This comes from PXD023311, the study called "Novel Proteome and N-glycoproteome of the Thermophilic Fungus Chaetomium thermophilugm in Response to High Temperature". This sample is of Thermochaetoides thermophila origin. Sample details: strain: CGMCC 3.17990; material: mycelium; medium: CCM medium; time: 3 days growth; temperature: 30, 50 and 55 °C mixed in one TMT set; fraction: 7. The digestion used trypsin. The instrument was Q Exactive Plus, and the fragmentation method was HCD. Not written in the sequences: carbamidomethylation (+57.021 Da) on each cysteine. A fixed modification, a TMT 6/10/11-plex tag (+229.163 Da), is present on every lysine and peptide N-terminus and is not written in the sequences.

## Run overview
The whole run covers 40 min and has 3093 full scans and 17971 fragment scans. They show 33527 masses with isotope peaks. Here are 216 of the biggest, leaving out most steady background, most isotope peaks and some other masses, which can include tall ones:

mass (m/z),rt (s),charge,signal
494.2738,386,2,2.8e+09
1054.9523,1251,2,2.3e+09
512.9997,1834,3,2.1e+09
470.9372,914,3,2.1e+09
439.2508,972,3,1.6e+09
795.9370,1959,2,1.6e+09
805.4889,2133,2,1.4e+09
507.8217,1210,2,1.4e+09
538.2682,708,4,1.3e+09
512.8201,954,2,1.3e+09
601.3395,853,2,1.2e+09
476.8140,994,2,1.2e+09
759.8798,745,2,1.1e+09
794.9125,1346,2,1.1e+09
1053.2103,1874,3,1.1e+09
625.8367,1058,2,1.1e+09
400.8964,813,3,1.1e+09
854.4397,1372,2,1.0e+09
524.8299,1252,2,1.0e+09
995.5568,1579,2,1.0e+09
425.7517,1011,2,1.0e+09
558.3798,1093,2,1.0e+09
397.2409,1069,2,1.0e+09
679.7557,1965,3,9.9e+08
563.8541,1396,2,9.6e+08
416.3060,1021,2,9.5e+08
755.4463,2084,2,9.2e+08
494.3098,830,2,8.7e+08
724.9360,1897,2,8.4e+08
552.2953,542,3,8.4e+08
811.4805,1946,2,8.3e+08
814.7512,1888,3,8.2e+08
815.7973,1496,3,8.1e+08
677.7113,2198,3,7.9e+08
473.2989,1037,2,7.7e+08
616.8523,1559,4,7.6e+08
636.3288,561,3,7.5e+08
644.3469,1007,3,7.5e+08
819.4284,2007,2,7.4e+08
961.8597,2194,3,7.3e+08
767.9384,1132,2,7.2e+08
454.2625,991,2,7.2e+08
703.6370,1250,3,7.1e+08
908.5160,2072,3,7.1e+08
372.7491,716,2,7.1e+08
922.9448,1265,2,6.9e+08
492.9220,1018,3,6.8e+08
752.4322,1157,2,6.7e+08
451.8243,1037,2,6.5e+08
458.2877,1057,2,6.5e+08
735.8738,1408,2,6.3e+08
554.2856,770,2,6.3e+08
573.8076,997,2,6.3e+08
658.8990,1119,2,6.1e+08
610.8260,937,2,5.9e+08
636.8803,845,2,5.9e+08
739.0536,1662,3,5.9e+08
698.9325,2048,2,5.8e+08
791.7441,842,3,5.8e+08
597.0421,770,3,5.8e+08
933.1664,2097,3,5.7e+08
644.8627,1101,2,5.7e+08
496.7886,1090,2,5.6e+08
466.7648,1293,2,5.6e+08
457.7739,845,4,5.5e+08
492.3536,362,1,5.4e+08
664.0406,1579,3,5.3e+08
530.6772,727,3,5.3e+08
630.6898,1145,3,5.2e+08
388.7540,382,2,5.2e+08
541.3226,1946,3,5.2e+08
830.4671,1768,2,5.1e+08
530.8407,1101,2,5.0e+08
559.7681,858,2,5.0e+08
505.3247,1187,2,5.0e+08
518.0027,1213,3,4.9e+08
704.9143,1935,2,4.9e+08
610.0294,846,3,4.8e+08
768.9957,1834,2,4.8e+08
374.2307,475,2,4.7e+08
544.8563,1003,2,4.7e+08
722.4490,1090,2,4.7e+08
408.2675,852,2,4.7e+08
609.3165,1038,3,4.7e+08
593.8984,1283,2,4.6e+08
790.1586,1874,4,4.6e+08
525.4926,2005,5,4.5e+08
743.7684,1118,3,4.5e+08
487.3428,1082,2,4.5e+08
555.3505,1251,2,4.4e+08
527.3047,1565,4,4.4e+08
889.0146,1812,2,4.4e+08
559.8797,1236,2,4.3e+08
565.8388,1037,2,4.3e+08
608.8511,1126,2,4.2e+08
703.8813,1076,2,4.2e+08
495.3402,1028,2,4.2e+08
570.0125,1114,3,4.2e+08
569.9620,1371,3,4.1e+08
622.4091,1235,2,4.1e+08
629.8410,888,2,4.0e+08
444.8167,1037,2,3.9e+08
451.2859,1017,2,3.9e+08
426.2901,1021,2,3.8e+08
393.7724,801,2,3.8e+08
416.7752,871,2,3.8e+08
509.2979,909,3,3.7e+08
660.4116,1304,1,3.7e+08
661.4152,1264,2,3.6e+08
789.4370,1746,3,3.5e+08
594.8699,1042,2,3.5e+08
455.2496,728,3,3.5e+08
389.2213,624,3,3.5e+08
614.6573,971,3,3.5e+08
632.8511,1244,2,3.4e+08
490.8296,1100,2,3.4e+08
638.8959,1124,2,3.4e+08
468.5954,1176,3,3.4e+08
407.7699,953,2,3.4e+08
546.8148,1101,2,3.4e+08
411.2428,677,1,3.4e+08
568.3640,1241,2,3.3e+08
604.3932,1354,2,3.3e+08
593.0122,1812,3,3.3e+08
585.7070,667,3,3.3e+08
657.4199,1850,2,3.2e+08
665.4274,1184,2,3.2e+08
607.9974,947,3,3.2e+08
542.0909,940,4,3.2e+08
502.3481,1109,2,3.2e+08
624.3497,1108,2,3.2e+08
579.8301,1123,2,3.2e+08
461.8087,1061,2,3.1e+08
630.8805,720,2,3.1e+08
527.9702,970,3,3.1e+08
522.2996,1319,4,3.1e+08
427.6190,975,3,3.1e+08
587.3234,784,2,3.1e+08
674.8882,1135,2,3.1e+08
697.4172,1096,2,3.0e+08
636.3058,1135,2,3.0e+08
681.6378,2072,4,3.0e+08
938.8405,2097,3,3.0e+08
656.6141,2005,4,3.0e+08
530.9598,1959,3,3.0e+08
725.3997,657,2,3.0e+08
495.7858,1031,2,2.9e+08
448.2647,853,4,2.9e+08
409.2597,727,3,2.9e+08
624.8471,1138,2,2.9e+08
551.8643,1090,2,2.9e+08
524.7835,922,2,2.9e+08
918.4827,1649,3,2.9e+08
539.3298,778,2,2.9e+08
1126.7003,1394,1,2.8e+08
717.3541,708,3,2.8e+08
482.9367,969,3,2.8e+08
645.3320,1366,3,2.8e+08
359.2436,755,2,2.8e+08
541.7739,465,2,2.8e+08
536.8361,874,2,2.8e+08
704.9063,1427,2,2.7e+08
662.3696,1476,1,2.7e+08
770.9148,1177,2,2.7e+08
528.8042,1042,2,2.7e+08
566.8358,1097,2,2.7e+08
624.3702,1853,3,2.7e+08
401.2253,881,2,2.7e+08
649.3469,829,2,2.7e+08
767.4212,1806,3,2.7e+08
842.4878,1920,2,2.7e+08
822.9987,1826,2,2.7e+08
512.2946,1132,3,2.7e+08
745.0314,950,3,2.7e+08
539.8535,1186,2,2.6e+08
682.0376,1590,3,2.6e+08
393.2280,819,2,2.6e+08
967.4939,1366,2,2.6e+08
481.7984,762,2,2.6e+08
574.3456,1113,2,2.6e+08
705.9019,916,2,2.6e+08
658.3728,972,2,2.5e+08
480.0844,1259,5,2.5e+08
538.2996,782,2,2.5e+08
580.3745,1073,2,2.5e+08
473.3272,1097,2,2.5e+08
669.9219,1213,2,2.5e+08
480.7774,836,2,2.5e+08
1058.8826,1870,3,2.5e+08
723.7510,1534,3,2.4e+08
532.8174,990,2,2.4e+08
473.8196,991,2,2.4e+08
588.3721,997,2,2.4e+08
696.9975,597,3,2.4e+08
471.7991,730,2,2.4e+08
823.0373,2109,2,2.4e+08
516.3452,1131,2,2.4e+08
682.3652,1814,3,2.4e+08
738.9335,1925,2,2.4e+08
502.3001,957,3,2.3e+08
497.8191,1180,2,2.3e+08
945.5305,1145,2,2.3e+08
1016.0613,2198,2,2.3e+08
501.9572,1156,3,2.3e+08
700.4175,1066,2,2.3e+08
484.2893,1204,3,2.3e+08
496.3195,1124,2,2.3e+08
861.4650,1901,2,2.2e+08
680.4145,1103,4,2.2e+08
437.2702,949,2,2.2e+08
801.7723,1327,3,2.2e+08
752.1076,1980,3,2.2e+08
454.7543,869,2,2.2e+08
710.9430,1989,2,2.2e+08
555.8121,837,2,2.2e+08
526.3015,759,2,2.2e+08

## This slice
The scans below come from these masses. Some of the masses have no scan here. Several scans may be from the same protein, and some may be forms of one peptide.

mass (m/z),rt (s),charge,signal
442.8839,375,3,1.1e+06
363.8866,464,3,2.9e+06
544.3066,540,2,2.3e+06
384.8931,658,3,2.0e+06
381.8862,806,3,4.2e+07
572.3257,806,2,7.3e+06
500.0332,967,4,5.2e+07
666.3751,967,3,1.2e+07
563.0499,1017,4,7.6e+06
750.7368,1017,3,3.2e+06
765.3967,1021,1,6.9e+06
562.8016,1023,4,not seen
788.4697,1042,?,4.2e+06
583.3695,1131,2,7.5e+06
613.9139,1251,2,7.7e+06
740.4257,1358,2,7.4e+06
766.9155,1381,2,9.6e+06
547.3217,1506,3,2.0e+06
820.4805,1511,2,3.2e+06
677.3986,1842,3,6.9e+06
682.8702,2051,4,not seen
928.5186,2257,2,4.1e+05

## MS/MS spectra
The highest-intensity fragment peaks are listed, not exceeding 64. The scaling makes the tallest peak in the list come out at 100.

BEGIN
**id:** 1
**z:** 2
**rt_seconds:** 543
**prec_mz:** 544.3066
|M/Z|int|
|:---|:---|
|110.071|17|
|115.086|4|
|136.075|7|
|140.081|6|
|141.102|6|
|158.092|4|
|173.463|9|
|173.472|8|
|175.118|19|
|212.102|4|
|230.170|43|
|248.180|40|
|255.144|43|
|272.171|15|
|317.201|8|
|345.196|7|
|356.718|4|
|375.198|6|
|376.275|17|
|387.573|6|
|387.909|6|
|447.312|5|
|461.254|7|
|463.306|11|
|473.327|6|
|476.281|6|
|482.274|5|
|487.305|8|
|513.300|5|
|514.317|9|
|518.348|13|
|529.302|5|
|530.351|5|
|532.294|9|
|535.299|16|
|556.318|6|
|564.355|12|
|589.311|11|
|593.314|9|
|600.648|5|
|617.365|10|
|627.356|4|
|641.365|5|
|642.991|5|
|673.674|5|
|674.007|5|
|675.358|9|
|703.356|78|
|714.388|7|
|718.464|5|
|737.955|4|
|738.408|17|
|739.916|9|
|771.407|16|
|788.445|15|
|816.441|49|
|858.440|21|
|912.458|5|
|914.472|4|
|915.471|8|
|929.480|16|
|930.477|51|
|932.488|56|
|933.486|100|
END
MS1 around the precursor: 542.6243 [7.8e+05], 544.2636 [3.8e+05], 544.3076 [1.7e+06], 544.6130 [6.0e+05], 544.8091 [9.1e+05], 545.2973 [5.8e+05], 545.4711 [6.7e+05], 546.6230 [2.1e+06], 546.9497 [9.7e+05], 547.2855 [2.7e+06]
Best candidate: SGSAGNLPR
Estimated confidence: 99%
Other contenders: none in contention
Fragment annotation: b6+ 703.356, b7+ 816.441, y2-NH3+ 255.144, cleaved tag 230.170, y1+ 175.118, parent-H2O++ 535.299, y8+ 771.407, a7+ 788.445, y2+ 272.171, b5+ 589.311, a6+ 675.358, b4+ 532.294, b1+ 317.201, b3+ 461.254, y7+ 714.388, y5+ 556.318, y4-NH3+ 482.274, y1-NH3+ 158.092, y6+ 627.356

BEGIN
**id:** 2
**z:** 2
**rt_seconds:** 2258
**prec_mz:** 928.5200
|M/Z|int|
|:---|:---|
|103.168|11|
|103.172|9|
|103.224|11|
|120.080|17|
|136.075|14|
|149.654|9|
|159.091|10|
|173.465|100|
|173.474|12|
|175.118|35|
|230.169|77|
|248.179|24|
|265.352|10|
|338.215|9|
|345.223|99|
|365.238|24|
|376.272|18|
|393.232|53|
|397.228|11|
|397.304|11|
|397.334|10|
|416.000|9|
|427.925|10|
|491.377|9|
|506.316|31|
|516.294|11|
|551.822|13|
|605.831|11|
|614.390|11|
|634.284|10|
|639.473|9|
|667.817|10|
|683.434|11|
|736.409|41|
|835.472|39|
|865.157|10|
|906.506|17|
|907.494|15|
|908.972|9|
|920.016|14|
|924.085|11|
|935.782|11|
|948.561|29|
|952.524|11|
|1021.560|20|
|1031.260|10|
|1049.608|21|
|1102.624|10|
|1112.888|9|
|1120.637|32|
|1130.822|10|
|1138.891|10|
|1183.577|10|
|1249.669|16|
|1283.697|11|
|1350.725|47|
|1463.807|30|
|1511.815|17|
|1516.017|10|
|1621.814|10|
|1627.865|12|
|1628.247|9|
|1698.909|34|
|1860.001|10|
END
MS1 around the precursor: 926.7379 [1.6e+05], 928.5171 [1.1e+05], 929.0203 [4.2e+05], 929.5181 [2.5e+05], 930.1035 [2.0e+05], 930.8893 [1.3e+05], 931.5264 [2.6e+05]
Best candidate: YITEVLTAYLDGLR
Estimated confidence: 99%
Other contenders: none in contention
Fragment annotation: y3+ 345.223, cleaved tag 230.169, b1+ 393.232, y12+ 1350.725, b4+ 736.409, b5+ 835.472, y1+ 175.118, b8+ 1120.637, b2+ 506.316, y13+ 1463.807, b6+ 948.561, a1+ 365.238, b7+ 1049.608, y9+ 1021.560, b11+ 1511.815, y11+ 1249.669, imm(Y) 136.075, parent-NH3++ 920.016, y10-H2O++ 551.822, b9+ 1283.697, b8-H2O+ 1102.624

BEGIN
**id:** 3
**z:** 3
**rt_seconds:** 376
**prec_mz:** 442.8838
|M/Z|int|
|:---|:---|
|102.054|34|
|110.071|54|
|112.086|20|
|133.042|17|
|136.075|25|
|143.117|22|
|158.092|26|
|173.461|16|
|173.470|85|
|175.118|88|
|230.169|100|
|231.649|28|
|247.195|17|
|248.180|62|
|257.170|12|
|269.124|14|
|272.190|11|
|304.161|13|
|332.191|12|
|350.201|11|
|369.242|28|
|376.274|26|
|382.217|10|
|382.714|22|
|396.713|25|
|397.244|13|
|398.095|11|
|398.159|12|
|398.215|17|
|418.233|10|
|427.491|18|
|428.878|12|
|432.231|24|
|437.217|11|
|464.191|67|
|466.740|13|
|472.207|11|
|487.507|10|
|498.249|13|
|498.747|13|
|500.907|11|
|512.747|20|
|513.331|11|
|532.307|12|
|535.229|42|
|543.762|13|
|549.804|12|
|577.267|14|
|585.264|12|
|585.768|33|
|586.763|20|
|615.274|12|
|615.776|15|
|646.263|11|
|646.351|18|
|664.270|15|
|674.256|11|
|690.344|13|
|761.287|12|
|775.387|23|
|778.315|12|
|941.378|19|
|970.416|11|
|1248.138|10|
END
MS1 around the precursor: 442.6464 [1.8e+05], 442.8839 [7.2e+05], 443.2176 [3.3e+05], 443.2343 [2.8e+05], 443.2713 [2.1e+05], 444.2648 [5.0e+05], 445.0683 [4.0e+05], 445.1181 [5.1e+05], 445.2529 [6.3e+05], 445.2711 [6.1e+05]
Best candidate: RYNEACER
Estimated confidence: 99%
Other contenders: none in contention
Fragment annotation: cleaved tag 230.169, y1+ 175.118, y3+ 464.191, y4+ 535.229, imm(E) 102.054, y1-NH3+ 158.092, imm(Y) 136.075, b4++ 396.713, b5++ 432.231, b4-NH3+ 775.387, imm(R-NH3) 112.086, y7+ 941.378, b3-NH3+ 646.351, imm(C(cam)) 133.042, y5+ 664.270, y2+ 304.161, y6-NH3+ 761.287, b3++ 332.191, y6+ 778.315, b2-NH3+ 532.307, y5-H2O+ 646.263

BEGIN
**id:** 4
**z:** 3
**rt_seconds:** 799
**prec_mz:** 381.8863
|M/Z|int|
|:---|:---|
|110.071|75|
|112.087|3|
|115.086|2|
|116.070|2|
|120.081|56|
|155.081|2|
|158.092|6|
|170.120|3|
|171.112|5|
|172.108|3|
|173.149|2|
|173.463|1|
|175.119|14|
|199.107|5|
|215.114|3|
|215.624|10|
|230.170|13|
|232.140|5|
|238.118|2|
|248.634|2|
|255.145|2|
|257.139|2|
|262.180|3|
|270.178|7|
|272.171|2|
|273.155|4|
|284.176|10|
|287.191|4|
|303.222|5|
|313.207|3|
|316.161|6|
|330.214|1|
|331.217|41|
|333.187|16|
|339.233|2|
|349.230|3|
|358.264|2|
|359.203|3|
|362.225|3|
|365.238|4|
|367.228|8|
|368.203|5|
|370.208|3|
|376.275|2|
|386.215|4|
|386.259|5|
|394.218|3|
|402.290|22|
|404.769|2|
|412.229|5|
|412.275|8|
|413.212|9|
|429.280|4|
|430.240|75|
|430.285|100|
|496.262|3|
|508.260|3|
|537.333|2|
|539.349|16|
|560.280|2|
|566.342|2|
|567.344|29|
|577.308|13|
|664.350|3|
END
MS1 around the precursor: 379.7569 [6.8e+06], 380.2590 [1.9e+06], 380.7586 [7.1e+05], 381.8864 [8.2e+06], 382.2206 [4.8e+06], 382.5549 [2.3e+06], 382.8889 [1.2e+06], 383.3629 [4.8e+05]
Best candidate: TVHFPTGR
Estimated confidence: 99%
Other contenders: none in contention
Fragment annotation: b2+ 430.285, y4+ 430.240, imm(H) 110.071, imm(F) 120.081, b1+ 331.217, b3+ 567.344, a2+ 402.290, y3+ 333.187, a3+ 539.349, y1+ 175.119, y5+ 577.308, cleaved tag 230.170, y4++ 215.624, b3++ 284.176, y4-NH3+ 413.212, b2-H2O+ 412.275, y3-NH3+ 316.161, y1-NH3+ 158.092, internal PT-CO 171.112, a1+ 303.222, y2+ 232.140, internal PT 199.107, y4-H2O+ 412.229, y2-NH3+ 215.114, imm(R-NH3) 112.087, y5-NH3+ 560.280

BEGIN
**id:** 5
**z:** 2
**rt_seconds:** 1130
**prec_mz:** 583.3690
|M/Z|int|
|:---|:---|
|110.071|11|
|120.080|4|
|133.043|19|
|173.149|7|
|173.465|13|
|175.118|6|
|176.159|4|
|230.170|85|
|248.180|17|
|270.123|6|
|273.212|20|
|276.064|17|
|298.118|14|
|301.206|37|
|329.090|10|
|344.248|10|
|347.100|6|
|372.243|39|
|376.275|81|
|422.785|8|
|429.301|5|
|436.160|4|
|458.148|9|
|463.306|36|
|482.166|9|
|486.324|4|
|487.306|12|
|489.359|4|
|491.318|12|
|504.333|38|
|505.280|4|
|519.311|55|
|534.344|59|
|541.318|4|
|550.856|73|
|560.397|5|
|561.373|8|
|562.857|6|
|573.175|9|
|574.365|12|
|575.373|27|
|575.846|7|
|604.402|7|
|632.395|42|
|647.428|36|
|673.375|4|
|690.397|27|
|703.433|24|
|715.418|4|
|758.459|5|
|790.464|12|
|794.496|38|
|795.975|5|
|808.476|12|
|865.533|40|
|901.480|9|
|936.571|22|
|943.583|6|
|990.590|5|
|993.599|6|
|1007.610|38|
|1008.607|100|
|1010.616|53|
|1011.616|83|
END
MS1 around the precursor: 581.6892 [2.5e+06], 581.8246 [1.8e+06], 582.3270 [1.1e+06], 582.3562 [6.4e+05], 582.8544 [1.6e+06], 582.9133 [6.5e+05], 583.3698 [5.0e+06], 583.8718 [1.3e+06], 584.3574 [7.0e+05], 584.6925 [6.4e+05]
Best candidate: AAFIASK
Estimated confidence: 99%
Other contenders: none in contention
Fragment annotation: cleaved tag 230.170, y1+ 376.275, y3+ 534.344, b3+ 519.311, b4+ 632.395, y6+ 865.533, b2+ 372.243, y5+ 794.496, b1+ 301.206, y2+ 463.306, y4+ 647.428, b5+ 703.433, a1+ 273.212, parent-H2O++ 574.365, a3+ 491.318, b6+ 790.464, a2+ 344.248, a4+ 604.402, imm(F) 120.080

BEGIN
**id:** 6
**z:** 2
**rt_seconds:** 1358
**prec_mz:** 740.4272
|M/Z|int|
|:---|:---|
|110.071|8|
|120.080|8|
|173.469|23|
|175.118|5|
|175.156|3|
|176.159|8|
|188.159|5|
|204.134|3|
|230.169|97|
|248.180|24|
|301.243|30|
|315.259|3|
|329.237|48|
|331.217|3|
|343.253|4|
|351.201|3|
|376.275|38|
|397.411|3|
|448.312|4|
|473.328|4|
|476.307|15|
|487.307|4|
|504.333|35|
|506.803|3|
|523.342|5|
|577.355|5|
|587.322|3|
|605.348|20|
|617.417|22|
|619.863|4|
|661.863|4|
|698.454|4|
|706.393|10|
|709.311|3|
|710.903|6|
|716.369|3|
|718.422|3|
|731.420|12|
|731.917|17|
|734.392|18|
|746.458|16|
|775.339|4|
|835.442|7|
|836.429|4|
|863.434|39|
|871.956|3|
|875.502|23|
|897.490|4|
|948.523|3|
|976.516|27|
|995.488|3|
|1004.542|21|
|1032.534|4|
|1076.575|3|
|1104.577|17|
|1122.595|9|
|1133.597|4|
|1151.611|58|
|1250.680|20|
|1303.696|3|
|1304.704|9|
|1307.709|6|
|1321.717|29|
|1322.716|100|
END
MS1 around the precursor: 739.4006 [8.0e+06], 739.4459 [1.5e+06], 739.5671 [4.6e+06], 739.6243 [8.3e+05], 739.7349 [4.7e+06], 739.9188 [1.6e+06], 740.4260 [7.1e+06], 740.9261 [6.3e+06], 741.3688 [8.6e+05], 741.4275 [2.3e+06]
Best candidate: VFEEEIQK
Estimated confidence: 99%
Other contenders: none in contention
Fragment annotation: cleaved tag 230.169, y7+ 1151.611, b1+ 329.237, b5+ 863.434, y1+ 376.275, y2+ 504.333, a1+ 301.243, b6+ 976.516, y5+ 875.502, y3+ 617.417, y6+ 1004.542, b3+ 605.348, b4+ 734.392, b7+ 1104.577, parent-NH3++ 731.917, y4+ 746.458, b2+ 476.307, parent-H2O++ 731.420, a4+ 706.393, imm(F) 120.080, a5+ 835.442, a3+ 577.355, y2-NH3+ 487.307, a2+ 448.312, y7-H2O+ 1133.597, a7+ 1076.575, a6+ 948.523

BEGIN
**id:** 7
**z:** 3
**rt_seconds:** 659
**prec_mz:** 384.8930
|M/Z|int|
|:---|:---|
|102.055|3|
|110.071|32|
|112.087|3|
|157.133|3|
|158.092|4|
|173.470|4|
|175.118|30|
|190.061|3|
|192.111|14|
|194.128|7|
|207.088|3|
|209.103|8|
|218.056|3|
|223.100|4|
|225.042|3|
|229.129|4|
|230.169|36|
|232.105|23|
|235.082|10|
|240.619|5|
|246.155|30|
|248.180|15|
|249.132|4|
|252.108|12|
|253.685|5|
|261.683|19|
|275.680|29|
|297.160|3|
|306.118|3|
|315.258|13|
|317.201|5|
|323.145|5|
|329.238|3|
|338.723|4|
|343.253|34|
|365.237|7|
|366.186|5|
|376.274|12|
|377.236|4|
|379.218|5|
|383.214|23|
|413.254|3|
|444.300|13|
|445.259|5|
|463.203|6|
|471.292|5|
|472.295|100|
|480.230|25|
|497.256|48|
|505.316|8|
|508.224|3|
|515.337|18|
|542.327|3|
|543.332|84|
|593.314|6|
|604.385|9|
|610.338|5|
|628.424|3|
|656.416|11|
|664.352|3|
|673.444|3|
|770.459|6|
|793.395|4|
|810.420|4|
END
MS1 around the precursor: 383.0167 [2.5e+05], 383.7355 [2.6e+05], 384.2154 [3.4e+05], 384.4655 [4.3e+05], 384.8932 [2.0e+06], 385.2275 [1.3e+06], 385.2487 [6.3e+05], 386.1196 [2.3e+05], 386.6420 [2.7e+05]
Best candidate: IEAINHAR
Estimated confidence: 99%
Other contenders: none in contention
Fragment annotation: b2+ 472.295, b3+ 543.332, y4+ 497.256, cleaved tag 230.169, b1+ 343.253, imm(H) 110.071, y1+ 175.118, y2+ 246.155, y4-NH3+ 480.230, y3+ 383.214, a3+ 515.337, y3++ 192.111, a2+ 444.300, a1+ 315.258, internal NH 252.108, b4+ 656.416, internal HA 209.103, y5-NH3+ 593.314, b5+ 770.459, internal NHA 323.145, y5+ 610.338, b6-H2O++ 445.259, parent-NH3+++ 379.218, y4-NH3++ 240.619, y3-NH3+ 366.186, y4++ 249.132, y7-NH3+ 793.395, y1-NH3+ 158.092, y2-NH3+ 229.129, y7+ 810.420, a4+ 628.424, y5-NH3++ 297.160, imm(E) 102.055, imm(R-NH3) 112.087, y6-NH3+ 664.352

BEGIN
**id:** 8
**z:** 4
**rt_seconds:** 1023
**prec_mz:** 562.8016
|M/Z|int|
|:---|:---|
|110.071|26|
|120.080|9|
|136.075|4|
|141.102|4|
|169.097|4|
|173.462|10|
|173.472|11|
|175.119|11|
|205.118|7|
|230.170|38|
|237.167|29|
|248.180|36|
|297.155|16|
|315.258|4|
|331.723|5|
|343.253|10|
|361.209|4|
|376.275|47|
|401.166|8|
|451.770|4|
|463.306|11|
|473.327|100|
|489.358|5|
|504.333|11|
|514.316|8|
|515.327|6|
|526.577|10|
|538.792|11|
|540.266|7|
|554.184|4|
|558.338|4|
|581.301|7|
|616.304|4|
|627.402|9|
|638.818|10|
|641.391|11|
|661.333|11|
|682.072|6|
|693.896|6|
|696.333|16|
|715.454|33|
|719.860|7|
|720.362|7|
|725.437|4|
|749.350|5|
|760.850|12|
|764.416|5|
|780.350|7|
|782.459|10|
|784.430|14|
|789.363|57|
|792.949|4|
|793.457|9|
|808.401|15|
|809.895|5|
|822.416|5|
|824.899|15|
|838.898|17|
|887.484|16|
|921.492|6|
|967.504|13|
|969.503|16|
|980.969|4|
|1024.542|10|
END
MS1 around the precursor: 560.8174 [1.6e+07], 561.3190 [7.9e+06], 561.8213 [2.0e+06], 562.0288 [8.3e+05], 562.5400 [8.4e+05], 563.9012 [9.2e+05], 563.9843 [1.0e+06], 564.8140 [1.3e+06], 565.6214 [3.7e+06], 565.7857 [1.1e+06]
Best candidate: IIGCVDHHDDEGVVPK
Estimated confidence: 99%
Other contenders: none in contention
Fragment annotation: y2+ 473.327, b12++ 789.363, y1+ 376.275, cleaved tag 230.170, y2++ 237.167, imm(H) 110.071, b13++ 838.898, b6+ 887.484, b10++ 696.333, b11++ 760.850, b12+++ 526.577, b7+ 1024.542, b9++ 638.818, b1+ 343.253, internal DEGV 401.166, b8++ 581.301, b12-H2O++ 780.350, a1+ 315.258

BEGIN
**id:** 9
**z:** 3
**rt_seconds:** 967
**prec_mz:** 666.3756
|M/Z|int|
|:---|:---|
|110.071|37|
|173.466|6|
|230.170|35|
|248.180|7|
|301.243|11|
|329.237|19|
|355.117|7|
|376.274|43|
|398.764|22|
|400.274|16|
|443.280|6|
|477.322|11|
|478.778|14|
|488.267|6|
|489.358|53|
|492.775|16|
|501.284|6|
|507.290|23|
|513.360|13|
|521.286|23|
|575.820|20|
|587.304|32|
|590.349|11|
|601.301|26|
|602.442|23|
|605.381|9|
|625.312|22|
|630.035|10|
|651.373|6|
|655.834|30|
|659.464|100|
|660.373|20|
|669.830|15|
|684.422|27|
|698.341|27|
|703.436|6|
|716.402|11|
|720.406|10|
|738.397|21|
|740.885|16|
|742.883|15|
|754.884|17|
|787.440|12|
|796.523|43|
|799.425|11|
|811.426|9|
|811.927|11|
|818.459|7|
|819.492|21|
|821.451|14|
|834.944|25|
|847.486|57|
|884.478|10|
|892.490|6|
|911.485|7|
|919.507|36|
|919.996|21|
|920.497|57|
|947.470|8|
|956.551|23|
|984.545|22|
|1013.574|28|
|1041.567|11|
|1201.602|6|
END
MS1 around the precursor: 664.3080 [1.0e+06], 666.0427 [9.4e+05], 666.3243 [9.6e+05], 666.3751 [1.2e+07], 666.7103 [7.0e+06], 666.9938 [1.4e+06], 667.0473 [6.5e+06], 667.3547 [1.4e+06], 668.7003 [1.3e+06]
Best candidate: VAIGGGYHGCHGILK
Estimated confidence: 99%
Other contenders: none in contention
Fragment annotation: y4+ 659.464, b7+ 847.486, y2+ 489.358, y5+ 796.523, y1+ 376.274, imm(H) 110.071, cleaved tag 230.170, y7+ 1013.574, b12++ 698.341, b6+ 684.422, b10++ 601.301, y14++ 834.944, b9++ 521.286, y7++ 507.290, y3+ 602.442, y6+ 956.551, y5++ 398.764, b8+ 984.545, a7+ 819.492, y8++ 575.820, parent-H2O+++ 660.373, b1+ 329.237, b13++ 754.884, b8++ 492.775, b2+ 400.274, b11++ 669.830, y12++ 742.883, y6++ 478.778, b3+ 513.360, a1+ 301.243, y13++ 799.425, b14++ isotope 811.927, b9+ 1041.567, b14++ 811.426, internal HGC 355.117, b10+ 1201.602

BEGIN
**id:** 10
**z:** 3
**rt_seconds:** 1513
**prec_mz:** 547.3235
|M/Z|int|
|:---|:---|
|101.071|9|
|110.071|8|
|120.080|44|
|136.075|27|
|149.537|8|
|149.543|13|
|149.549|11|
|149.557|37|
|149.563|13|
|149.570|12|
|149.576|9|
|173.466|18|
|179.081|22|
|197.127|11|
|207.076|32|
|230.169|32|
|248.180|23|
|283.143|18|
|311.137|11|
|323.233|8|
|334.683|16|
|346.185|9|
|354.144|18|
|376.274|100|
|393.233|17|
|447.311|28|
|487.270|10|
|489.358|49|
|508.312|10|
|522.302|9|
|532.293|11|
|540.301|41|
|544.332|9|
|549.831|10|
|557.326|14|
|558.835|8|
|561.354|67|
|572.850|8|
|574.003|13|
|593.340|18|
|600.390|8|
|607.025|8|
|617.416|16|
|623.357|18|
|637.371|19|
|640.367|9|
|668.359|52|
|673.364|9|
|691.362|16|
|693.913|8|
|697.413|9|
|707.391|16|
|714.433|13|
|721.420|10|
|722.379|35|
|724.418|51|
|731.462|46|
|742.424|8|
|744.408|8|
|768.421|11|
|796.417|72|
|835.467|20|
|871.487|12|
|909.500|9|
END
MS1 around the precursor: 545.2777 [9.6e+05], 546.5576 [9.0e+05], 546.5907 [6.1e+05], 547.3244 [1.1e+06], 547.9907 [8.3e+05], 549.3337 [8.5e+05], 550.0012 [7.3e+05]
Best candidate: YFQQINQLK
Estimated confidence: 99%
Other contenders: none in contention
Fragment annotation: y1+ 376.274, b4+ 796.417, b3+ 668.359, y2+ 489.358, y4+ 731.462, imm(F) 120.080, b2+ 540.301, cleaved tag 230.169, imm(Y) 136.075, b1+ 393.233, y3+ 617.416, y4-NH3+ 714.433, a4+ 768.421, b5+ 909.500, imm(Q) 101.071, a3+ 640.367, y3-NH3+ 600.390

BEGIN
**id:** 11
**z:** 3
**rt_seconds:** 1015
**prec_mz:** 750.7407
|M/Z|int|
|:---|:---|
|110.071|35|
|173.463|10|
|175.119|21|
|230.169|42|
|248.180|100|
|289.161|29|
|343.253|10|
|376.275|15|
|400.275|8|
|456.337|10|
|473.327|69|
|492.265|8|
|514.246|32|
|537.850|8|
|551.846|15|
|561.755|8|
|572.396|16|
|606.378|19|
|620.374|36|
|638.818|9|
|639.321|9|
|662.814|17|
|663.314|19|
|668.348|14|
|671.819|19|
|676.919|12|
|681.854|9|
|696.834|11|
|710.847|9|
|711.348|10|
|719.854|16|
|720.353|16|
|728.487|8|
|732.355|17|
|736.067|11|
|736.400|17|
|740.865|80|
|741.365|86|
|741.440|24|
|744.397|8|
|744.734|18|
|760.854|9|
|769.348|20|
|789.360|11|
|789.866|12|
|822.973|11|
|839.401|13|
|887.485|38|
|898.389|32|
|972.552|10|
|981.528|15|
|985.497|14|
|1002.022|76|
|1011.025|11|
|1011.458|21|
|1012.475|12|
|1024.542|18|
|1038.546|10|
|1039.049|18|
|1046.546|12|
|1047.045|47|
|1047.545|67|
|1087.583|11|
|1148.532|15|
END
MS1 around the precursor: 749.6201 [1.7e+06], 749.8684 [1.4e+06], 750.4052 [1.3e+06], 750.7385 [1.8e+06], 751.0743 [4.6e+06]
Best candidate: IIGCVDHHDDEGVVPK picked at isotope +2
Estimated confidence: 90%
Other contenders: none in contention
Fragment annotation: y2+ 473.327, cleaved tag 230.169, b6+ 887.485, imm(H) 110.071, b7+ 1024.542, y3+ 572.396, y1+ 376.275, b12++ isotope 789.866, y8+ 1087.583, b12++ 789.360, y7+ 972.552, b2+ 456.337, b1+ 343.253, b11++ 760.854, b9++ isotope 639.321, b9++ 638.818, y5+ 728.487

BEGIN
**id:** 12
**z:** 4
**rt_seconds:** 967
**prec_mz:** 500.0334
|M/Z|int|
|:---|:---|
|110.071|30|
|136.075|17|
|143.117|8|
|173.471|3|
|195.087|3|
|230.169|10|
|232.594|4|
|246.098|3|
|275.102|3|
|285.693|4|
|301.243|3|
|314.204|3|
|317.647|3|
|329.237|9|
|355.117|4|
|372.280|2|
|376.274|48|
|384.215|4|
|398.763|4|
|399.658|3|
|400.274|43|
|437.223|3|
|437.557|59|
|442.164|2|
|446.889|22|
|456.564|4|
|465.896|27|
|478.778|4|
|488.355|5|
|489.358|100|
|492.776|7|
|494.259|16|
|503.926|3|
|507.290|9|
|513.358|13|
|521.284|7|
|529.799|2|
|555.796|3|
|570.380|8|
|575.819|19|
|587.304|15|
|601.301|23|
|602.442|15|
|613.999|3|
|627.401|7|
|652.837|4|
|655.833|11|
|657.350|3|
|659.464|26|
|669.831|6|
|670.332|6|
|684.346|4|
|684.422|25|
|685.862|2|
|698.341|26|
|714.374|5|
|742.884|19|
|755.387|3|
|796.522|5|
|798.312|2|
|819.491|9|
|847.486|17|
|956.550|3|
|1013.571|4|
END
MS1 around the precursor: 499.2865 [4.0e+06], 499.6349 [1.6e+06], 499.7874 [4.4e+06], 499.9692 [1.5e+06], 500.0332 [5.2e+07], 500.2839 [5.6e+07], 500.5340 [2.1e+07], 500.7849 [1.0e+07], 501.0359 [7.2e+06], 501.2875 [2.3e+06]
Same neutral mass as scan 9, at another charge and at about the same time. Shared peaks include scan 9's y5+, y5++, y6+, y6++, y7+, y7++, y8++ and y12++.
Best candidate: VAIGGGYHGCHGILK
Estimated confidence: 99%
Other contenders: none in contention
Fragment annotation: y2+ 489.358, y1+ 376.274, b2+ 400.274, imm(H) 110.071, b12+++ 465.896, b12++ 698.341, y4+ 659.464, b6+ 684.422, b10++ 601.301, b11+++ 446.889, y8++ 575.819, y12++ 742.884, b7+ 847.486, imm(Y) 136.075, y3+ 602.442, b3+ 513.358, cleaved tag 230.169, b1+ 329.237, a7+ 819.491, y7++ 507.290, b4+ 570.380, b8++ 492.776, b5+ 627.401, b9++ 521.284, b11++ isotope 670.332, b11++ 669.831, y5+ 796.522, y11++ 714.374, y7+ 1013.571, internal HGC 355.117, y8+++ 384.215, y6++ 478.778, y5++ 398.763, internal HG 195.087, y6+ 956.550, y9++ 657.350, a1+ 301.243, y10++ 685.862, a2+ 372.280

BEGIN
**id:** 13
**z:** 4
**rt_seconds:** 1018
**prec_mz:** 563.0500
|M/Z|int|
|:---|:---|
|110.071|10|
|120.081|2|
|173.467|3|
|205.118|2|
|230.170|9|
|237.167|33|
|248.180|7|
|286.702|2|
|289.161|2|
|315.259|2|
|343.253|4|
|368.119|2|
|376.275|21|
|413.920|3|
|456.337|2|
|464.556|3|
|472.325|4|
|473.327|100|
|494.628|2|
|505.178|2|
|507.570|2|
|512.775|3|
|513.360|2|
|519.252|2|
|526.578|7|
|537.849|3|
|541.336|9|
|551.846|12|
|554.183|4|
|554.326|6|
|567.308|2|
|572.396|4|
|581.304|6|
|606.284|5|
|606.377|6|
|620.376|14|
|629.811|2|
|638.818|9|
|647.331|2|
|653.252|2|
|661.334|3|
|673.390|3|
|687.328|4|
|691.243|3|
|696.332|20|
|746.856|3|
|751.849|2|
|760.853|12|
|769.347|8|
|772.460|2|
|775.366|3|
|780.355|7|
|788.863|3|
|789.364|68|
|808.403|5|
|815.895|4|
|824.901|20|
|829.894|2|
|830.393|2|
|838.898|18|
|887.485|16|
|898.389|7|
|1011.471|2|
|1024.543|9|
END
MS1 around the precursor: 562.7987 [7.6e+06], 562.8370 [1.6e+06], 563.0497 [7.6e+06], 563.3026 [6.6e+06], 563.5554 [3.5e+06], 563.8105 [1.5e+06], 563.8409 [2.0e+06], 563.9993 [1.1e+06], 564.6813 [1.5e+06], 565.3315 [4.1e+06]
Best candidate: IIGCVDHHDDEGVVPK picked at isotope +1
Estimated confidence: 99%
Other contenders: none in contention
Fragment annotation: y2+ 473.327, b12++ 789.364, y2++ 237.167, y1+ 376.275, b10++ 696.332, b13++ 838.898, b6+ 887.485, b11++ 760.853, imm(H) 110.071, b9++ 638.818, cleaved tag 230.170, b7+ 1024.543, b12-H2O++ 780.355, b12+++ 526.578, b8++ 581.304, b1+ 343.253, y3+ 572.396, b10-H2O++ 687.328, b10+++ 464.556, b7++ 512.775, b4+ 673.390, b2+ 456.337, b13-H2O++ isotope 830.393, b11+++ 507.570, b9-H2O++ 629.811, b11-H2O++ 751.849, b13-H2O++ 829.894, internal HDD 368.119, b5+ 772.460, a1+ 315.259, b3+ 513.360, internal DHHD 505.178, y3++ 286.702

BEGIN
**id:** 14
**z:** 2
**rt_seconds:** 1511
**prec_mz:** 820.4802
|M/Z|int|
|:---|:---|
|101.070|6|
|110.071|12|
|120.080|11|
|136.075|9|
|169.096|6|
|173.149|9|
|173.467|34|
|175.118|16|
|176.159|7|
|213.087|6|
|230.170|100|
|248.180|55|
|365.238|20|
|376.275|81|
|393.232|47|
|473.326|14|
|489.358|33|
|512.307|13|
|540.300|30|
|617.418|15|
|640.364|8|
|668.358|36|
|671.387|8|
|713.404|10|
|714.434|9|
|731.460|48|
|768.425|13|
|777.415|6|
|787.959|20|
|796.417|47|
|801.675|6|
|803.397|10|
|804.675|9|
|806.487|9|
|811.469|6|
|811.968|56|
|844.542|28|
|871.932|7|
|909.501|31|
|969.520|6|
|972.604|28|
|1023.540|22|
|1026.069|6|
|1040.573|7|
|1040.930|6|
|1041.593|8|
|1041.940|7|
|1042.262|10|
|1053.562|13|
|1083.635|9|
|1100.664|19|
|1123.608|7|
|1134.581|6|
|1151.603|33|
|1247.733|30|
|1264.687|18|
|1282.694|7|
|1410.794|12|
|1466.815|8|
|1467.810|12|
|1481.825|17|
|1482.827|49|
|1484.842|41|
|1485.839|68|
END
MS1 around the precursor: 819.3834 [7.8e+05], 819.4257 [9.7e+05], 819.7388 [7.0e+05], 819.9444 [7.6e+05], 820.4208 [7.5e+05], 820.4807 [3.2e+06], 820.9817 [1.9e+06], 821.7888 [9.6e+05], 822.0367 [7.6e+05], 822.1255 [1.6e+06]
The same neutral mass as scan 10, at another charge and at about the same time. Shared peaks include scan 10's b2+, b3+, b4+, b5+, y1+, y2+, y3+ and y4+.
Best candidate: YFQQINQLK
Estimated confidence: 99%
Other contenders: none in contention
Fragment annotation: cleaved tag 230.170, y1+ 376.275, parent-NH3++ 811.968, y4+ 731.460, b1+ 393.232, b4+ 796.417, b3+ 668.358, y2+ 489.358, b7+ 1151.603, b5+ 909.501, y8+ 1247.733, b2+ 540.300, y5+ 844.542, y6+ 972.604, b6+ 1023.540, a1+ 365.238, y7+ 1100.664, b8+ 1264.687, y3+ 617.418, a4+ 768.425, a2+ 512.307, imm(F) 120.080, y7-NH3+ 1083.635, imm(Y) 136.075, y4-NH3+ 714.434, a3+ 640.364, a7+ 1123.608, parent-H2O++ 811.469, b7-NH3+ 1134.581, imm(Q) 101.070

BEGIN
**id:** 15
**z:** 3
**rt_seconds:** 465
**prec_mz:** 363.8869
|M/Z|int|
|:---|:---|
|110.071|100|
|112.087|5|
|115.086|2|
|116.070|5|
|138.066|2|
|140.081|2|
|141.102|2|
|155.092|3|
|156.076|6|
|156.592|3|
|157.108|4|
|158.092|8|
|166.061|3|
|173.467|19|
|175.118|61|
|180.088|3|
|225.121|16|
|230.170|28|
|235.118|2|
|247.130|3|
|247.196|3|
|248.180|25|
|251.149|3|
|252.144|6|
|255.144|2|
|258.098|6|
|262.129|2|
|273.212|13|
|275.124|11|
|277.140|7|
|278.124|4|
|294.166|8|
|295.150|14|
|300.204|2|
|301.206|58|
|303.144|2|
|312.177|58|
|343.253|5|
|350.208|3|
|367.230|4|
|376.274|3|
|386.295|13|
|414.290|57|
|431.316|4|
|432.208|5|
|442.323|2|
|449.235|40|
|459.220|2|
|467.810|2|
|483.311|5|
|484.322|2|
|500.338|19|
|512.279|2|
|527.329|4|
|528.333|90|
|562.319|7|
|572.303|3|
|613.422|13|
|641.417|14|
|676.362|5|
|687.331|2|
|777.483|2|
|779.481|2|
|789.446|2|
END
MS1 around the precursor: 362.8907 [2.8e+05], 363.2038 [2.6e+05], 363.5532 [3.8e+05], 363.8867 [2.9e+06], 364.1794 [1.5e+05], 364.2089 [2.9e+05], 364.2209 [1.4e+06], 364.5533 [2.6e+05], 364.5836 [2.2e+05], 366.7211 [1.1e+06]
Best candidate: ALNLHHR
Estimated confidence: 99%
Other contenders: none in contention
Fragment annotation: imm(H) 110.071, b3+ 528.333, y1+ 175.118, y2+ 312.177, b1+ 301.206, b2+ 414.290, y3+ 449.235, cleaved tag 230.170, a3+ 500.338, y3++ 225.121, b4+ 641.417, y2-NH3+ 295.150, a1+ 273.212, a2+ 386.295, a4+ 613.422, internal HH 275.124, y2-H2O+ 294.166, y1-NH3+ 158.092, y4+ 562.319, y5+ 676.362, imm(R-NH3) 112.087, y3-NH3+ 432.208, y1-H2O+ 157.108, internal LH 251.149, internal HH-CO 247.130, y2++ 156.592, y6+ 789.446

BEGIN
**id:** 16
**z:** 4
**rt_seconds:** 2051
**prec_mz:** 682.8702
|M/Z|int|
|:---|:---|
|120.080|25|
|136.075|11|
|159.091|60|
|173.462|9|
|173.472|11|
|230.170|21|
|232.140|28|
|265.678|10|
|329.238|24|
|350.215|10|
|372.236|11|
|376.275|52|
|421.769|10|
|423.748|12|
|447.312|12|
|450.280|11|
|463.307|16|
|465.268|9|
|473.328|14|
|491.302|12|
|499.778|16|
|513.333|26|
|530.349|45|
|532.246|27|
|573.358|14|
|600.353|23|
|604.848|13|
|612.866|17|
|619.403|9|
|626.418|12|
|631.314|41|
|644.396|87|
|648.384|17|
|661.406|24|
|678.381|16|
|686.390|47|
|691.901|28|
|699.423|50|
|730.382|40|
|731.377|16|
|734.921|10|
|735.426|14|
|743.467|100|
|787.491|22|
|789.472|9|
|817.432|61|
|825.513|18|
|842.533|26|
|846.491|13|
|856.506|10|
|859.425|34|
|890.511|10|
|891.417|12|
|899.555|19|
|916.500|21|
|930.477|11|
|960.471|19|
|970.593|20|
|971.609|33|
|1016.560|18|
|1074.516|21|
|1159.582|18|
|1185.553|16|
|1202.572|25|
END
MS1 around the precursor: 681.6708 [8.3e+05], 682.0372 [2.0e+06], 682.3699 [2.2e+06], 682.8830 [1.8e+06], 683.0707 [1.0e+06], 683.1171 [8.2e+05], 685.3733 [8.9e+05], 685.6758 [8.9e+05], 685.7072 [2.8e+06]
Best candidate: VVEEMVADGWSAGQTLAQLHK picked at isotope +1
Estimated confidence: 99%
Other contenders: none in contention
Fragment annotation: b5+ 817.432, imm(W) 159.091, y1+ 376.275, b4+ 686.390, y11++ 691.901, y2+ 513.333, b1+ 329.238, cleaved tag 230.170, b6+ 916.500, b9+ 1159.582, y5+ 825.513, y10++ 648.384, y9++ 612.866, y3+ 626.418

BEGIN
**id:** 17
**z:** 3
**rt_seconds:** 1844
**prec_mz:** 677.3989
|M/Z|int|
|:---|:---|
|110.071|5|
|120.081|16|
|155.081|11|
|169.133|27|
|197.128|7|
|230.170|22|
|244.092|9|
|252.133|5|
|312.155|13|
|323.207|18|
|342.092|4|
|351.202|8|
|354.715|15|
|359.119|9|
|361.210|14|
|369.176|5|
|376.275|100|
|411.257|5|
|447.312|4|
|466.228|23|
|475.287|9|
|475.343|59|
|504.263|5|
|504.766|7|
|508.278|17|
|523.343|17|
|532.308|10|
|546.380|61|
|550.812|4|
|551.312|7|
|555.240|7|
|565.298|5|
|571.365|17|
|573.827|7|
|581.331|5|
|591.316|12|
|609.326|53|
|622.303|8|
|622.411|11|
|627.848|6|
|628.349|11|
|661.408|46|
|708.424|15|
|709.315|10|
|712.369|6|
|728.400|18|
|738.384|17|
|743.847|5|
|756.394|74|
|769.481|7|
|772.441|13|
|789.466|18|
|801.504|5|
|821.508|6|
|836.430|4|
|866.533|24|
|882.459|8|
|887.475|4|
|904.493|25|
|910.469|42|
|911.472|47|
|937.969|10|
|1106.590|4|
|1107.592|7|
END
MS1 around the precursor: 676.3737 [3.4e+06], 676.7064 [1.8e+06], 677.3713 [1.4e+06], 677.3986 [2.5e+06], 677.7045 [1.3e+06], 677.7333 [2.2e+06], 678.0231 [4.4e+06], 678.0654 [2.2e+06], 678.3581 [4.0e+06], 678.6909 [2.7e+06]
Best candidate: LLDHLQNTPFVFK
Estimated confidence: 99%
Other contenders: none in contention
Fragment annotation: y1+ 376.275, y5+ 866.533, cleaved tag 230.170, b3+ 571.365, y2+ 523.343, imm(F) 120.081, b4+ 708.424, b4++ 354.715, y3+ 622.411, b7++ 532.308, b6++ 475.287, y4+ 769.481, b8-H2O++ 573.827, b5+ 821.508, imm(H) 110.071, b5++ 411.257

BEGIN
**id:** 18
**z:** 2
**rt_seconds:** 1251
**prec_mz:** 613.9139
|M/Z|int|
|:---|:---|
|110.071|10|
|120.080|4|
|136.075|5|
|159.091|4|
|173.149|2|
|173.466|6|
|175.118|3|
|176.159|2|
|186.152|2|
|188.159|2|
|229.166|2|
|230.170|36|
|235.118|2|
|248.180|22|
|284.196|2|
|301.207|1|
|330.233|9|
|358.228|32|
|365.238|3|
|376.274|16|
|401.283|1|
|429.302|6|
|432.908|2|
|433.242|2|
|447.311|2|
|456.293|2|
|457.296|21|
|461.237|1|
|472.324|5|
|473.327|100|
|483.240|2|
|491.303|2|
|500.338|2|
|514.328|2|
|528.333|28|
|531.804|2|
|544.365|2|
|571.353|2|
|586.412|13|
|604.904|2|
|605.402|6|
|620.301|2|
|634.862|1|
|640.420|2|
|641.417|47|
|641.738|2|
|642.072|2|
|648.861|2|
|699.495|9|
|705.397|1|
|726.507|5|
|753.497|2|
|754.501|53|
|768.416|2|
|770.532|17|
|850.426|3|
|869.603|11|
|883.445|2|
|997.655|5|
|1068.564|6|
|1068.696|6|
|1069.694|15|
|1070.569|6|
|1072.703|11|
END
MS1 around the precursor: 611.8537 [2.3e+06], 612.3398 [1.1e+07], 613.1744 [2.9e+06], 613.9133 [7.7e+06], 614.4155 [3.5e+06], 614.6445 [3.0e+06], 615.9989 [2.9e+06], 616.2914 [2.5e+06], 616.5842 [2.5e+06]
Best candidate: QVALIPK
Estimated confidence: 99%
Other contenders: none in contention
Fragment annotation: y2+ 473.327, b5+ 754.501, b4+ 641.417, cleaved tag 230.170, b1+ 358.228, b3+ 528.333, b2+ 457.296, y5+ 770.532, y1+ 376.274, y3+ 586.412, y6+ 869.603, y4+ 699.495, a1+ 330.233, parent-NH3++ 605.402, a2+ 429.302, a5+ 726.507, internal VAL 284.196, parent-H2O++ 604.904, a3+ 500.338

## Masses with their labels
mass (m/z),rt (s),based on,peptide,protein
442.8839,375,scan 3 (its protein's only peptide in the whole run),RYNEACER,Inositol oxygenase (G0SD25) (rests on one peptide)
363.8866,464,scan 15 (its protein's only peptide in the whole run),ALNLHHR,GAT domain-containing protein (G0S0Y1) (rests on one peptide)
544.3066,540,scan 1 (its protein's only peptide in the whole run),SGSAGNLPR,RAD52 homolog (G0SE80) (rests on one peptide)
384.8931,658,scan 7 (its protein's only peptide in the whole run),IEAINHAR,Protein FYV10 (G0S679) (rests on one peptide)
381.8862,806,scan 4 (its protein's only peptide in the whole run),TVHFPTGR,Putative short-chain protein (G0S0P8) (rests on one peptide)
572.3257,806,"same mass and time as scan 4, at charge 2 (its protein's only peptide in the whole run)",TVHFPTGR,Putative short-chain protein (G0S0P8) (rests on one peptide)
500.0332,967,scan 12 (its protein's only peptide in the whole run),VAIGGGYHGCHGILK,Putative pyridoxal phosphate binding protein (G0RZJ0) (rests on one peptide)
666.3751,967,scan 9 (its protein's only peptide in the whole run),VAIGGGYHGCHGILK,Putative pyridoxal phosphate binding protein (G0RZJ0) (rests on one peptide)
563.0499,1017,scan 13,IIGCVDHHDDEGVVPK picked at isotope +1,Exopolyphosphatase-like protein (G0S6Z4)
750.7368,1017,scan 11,IIGCVDHHDDEGVVPK picked at isotope +2,Exopolyphosphatase-like protein (G0S6Z4)
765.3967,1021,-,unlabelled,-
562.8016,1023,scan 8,IIGCVDHHDDEGVVPK,Exopolyphosphatase-like protein (G0S6Z4)
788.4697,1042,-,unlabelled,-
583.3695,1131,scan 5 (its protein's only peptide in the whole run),AAFIASK,Enoyl CoA hydratase-like protein (G0SDQ2) (rests on one peptide)
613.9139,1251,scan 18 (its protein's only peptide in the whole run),QVALIPK,Vacuolar protein sorting-associated protein 45 (G0S539) (rests on one peptide)
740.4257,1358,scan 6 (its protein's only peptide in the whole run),VFEEEIQK,S-adenosyl-L-methionine-dependent methyltransferase (G0S0Z8) (rests on one peptide)
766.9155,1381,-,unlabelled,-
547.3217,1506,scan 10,YFQQINQLK,Exopolyphosphatase-like protein (G0S6Z4)
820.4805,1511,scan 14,YFQQINQLK,Exopolyphosphatase-like protein (G0S6Z4)
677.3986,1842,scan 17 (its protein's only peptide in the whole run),LLDHLQNTPFVFK,ATP-dependent RNA helicase (G0RYU9) (rests on one peptide)
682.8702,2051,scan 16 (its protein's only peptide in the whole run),VVEEMVADGWSAGQTLAQLHK picked at isotope +1,Replication factor C subunit 2 (G0S0C1) (rests on one peptide)
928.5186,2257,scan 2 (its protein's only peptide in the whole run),YITEVLTAYLDGLR,Major facilitator superfamily (MFS) profile domain-containing protein (G0SA36) (rests on one peptide)

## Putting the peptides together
- Scans 8, 10, 11, 13 and 14: 2 peptides of Exopolyphosphatase-like protein (CTHT_0035580, G0S6Z4, Chaetomium thermophilum). These scans cover residues 154-169 and 288-296 of its 450 residues.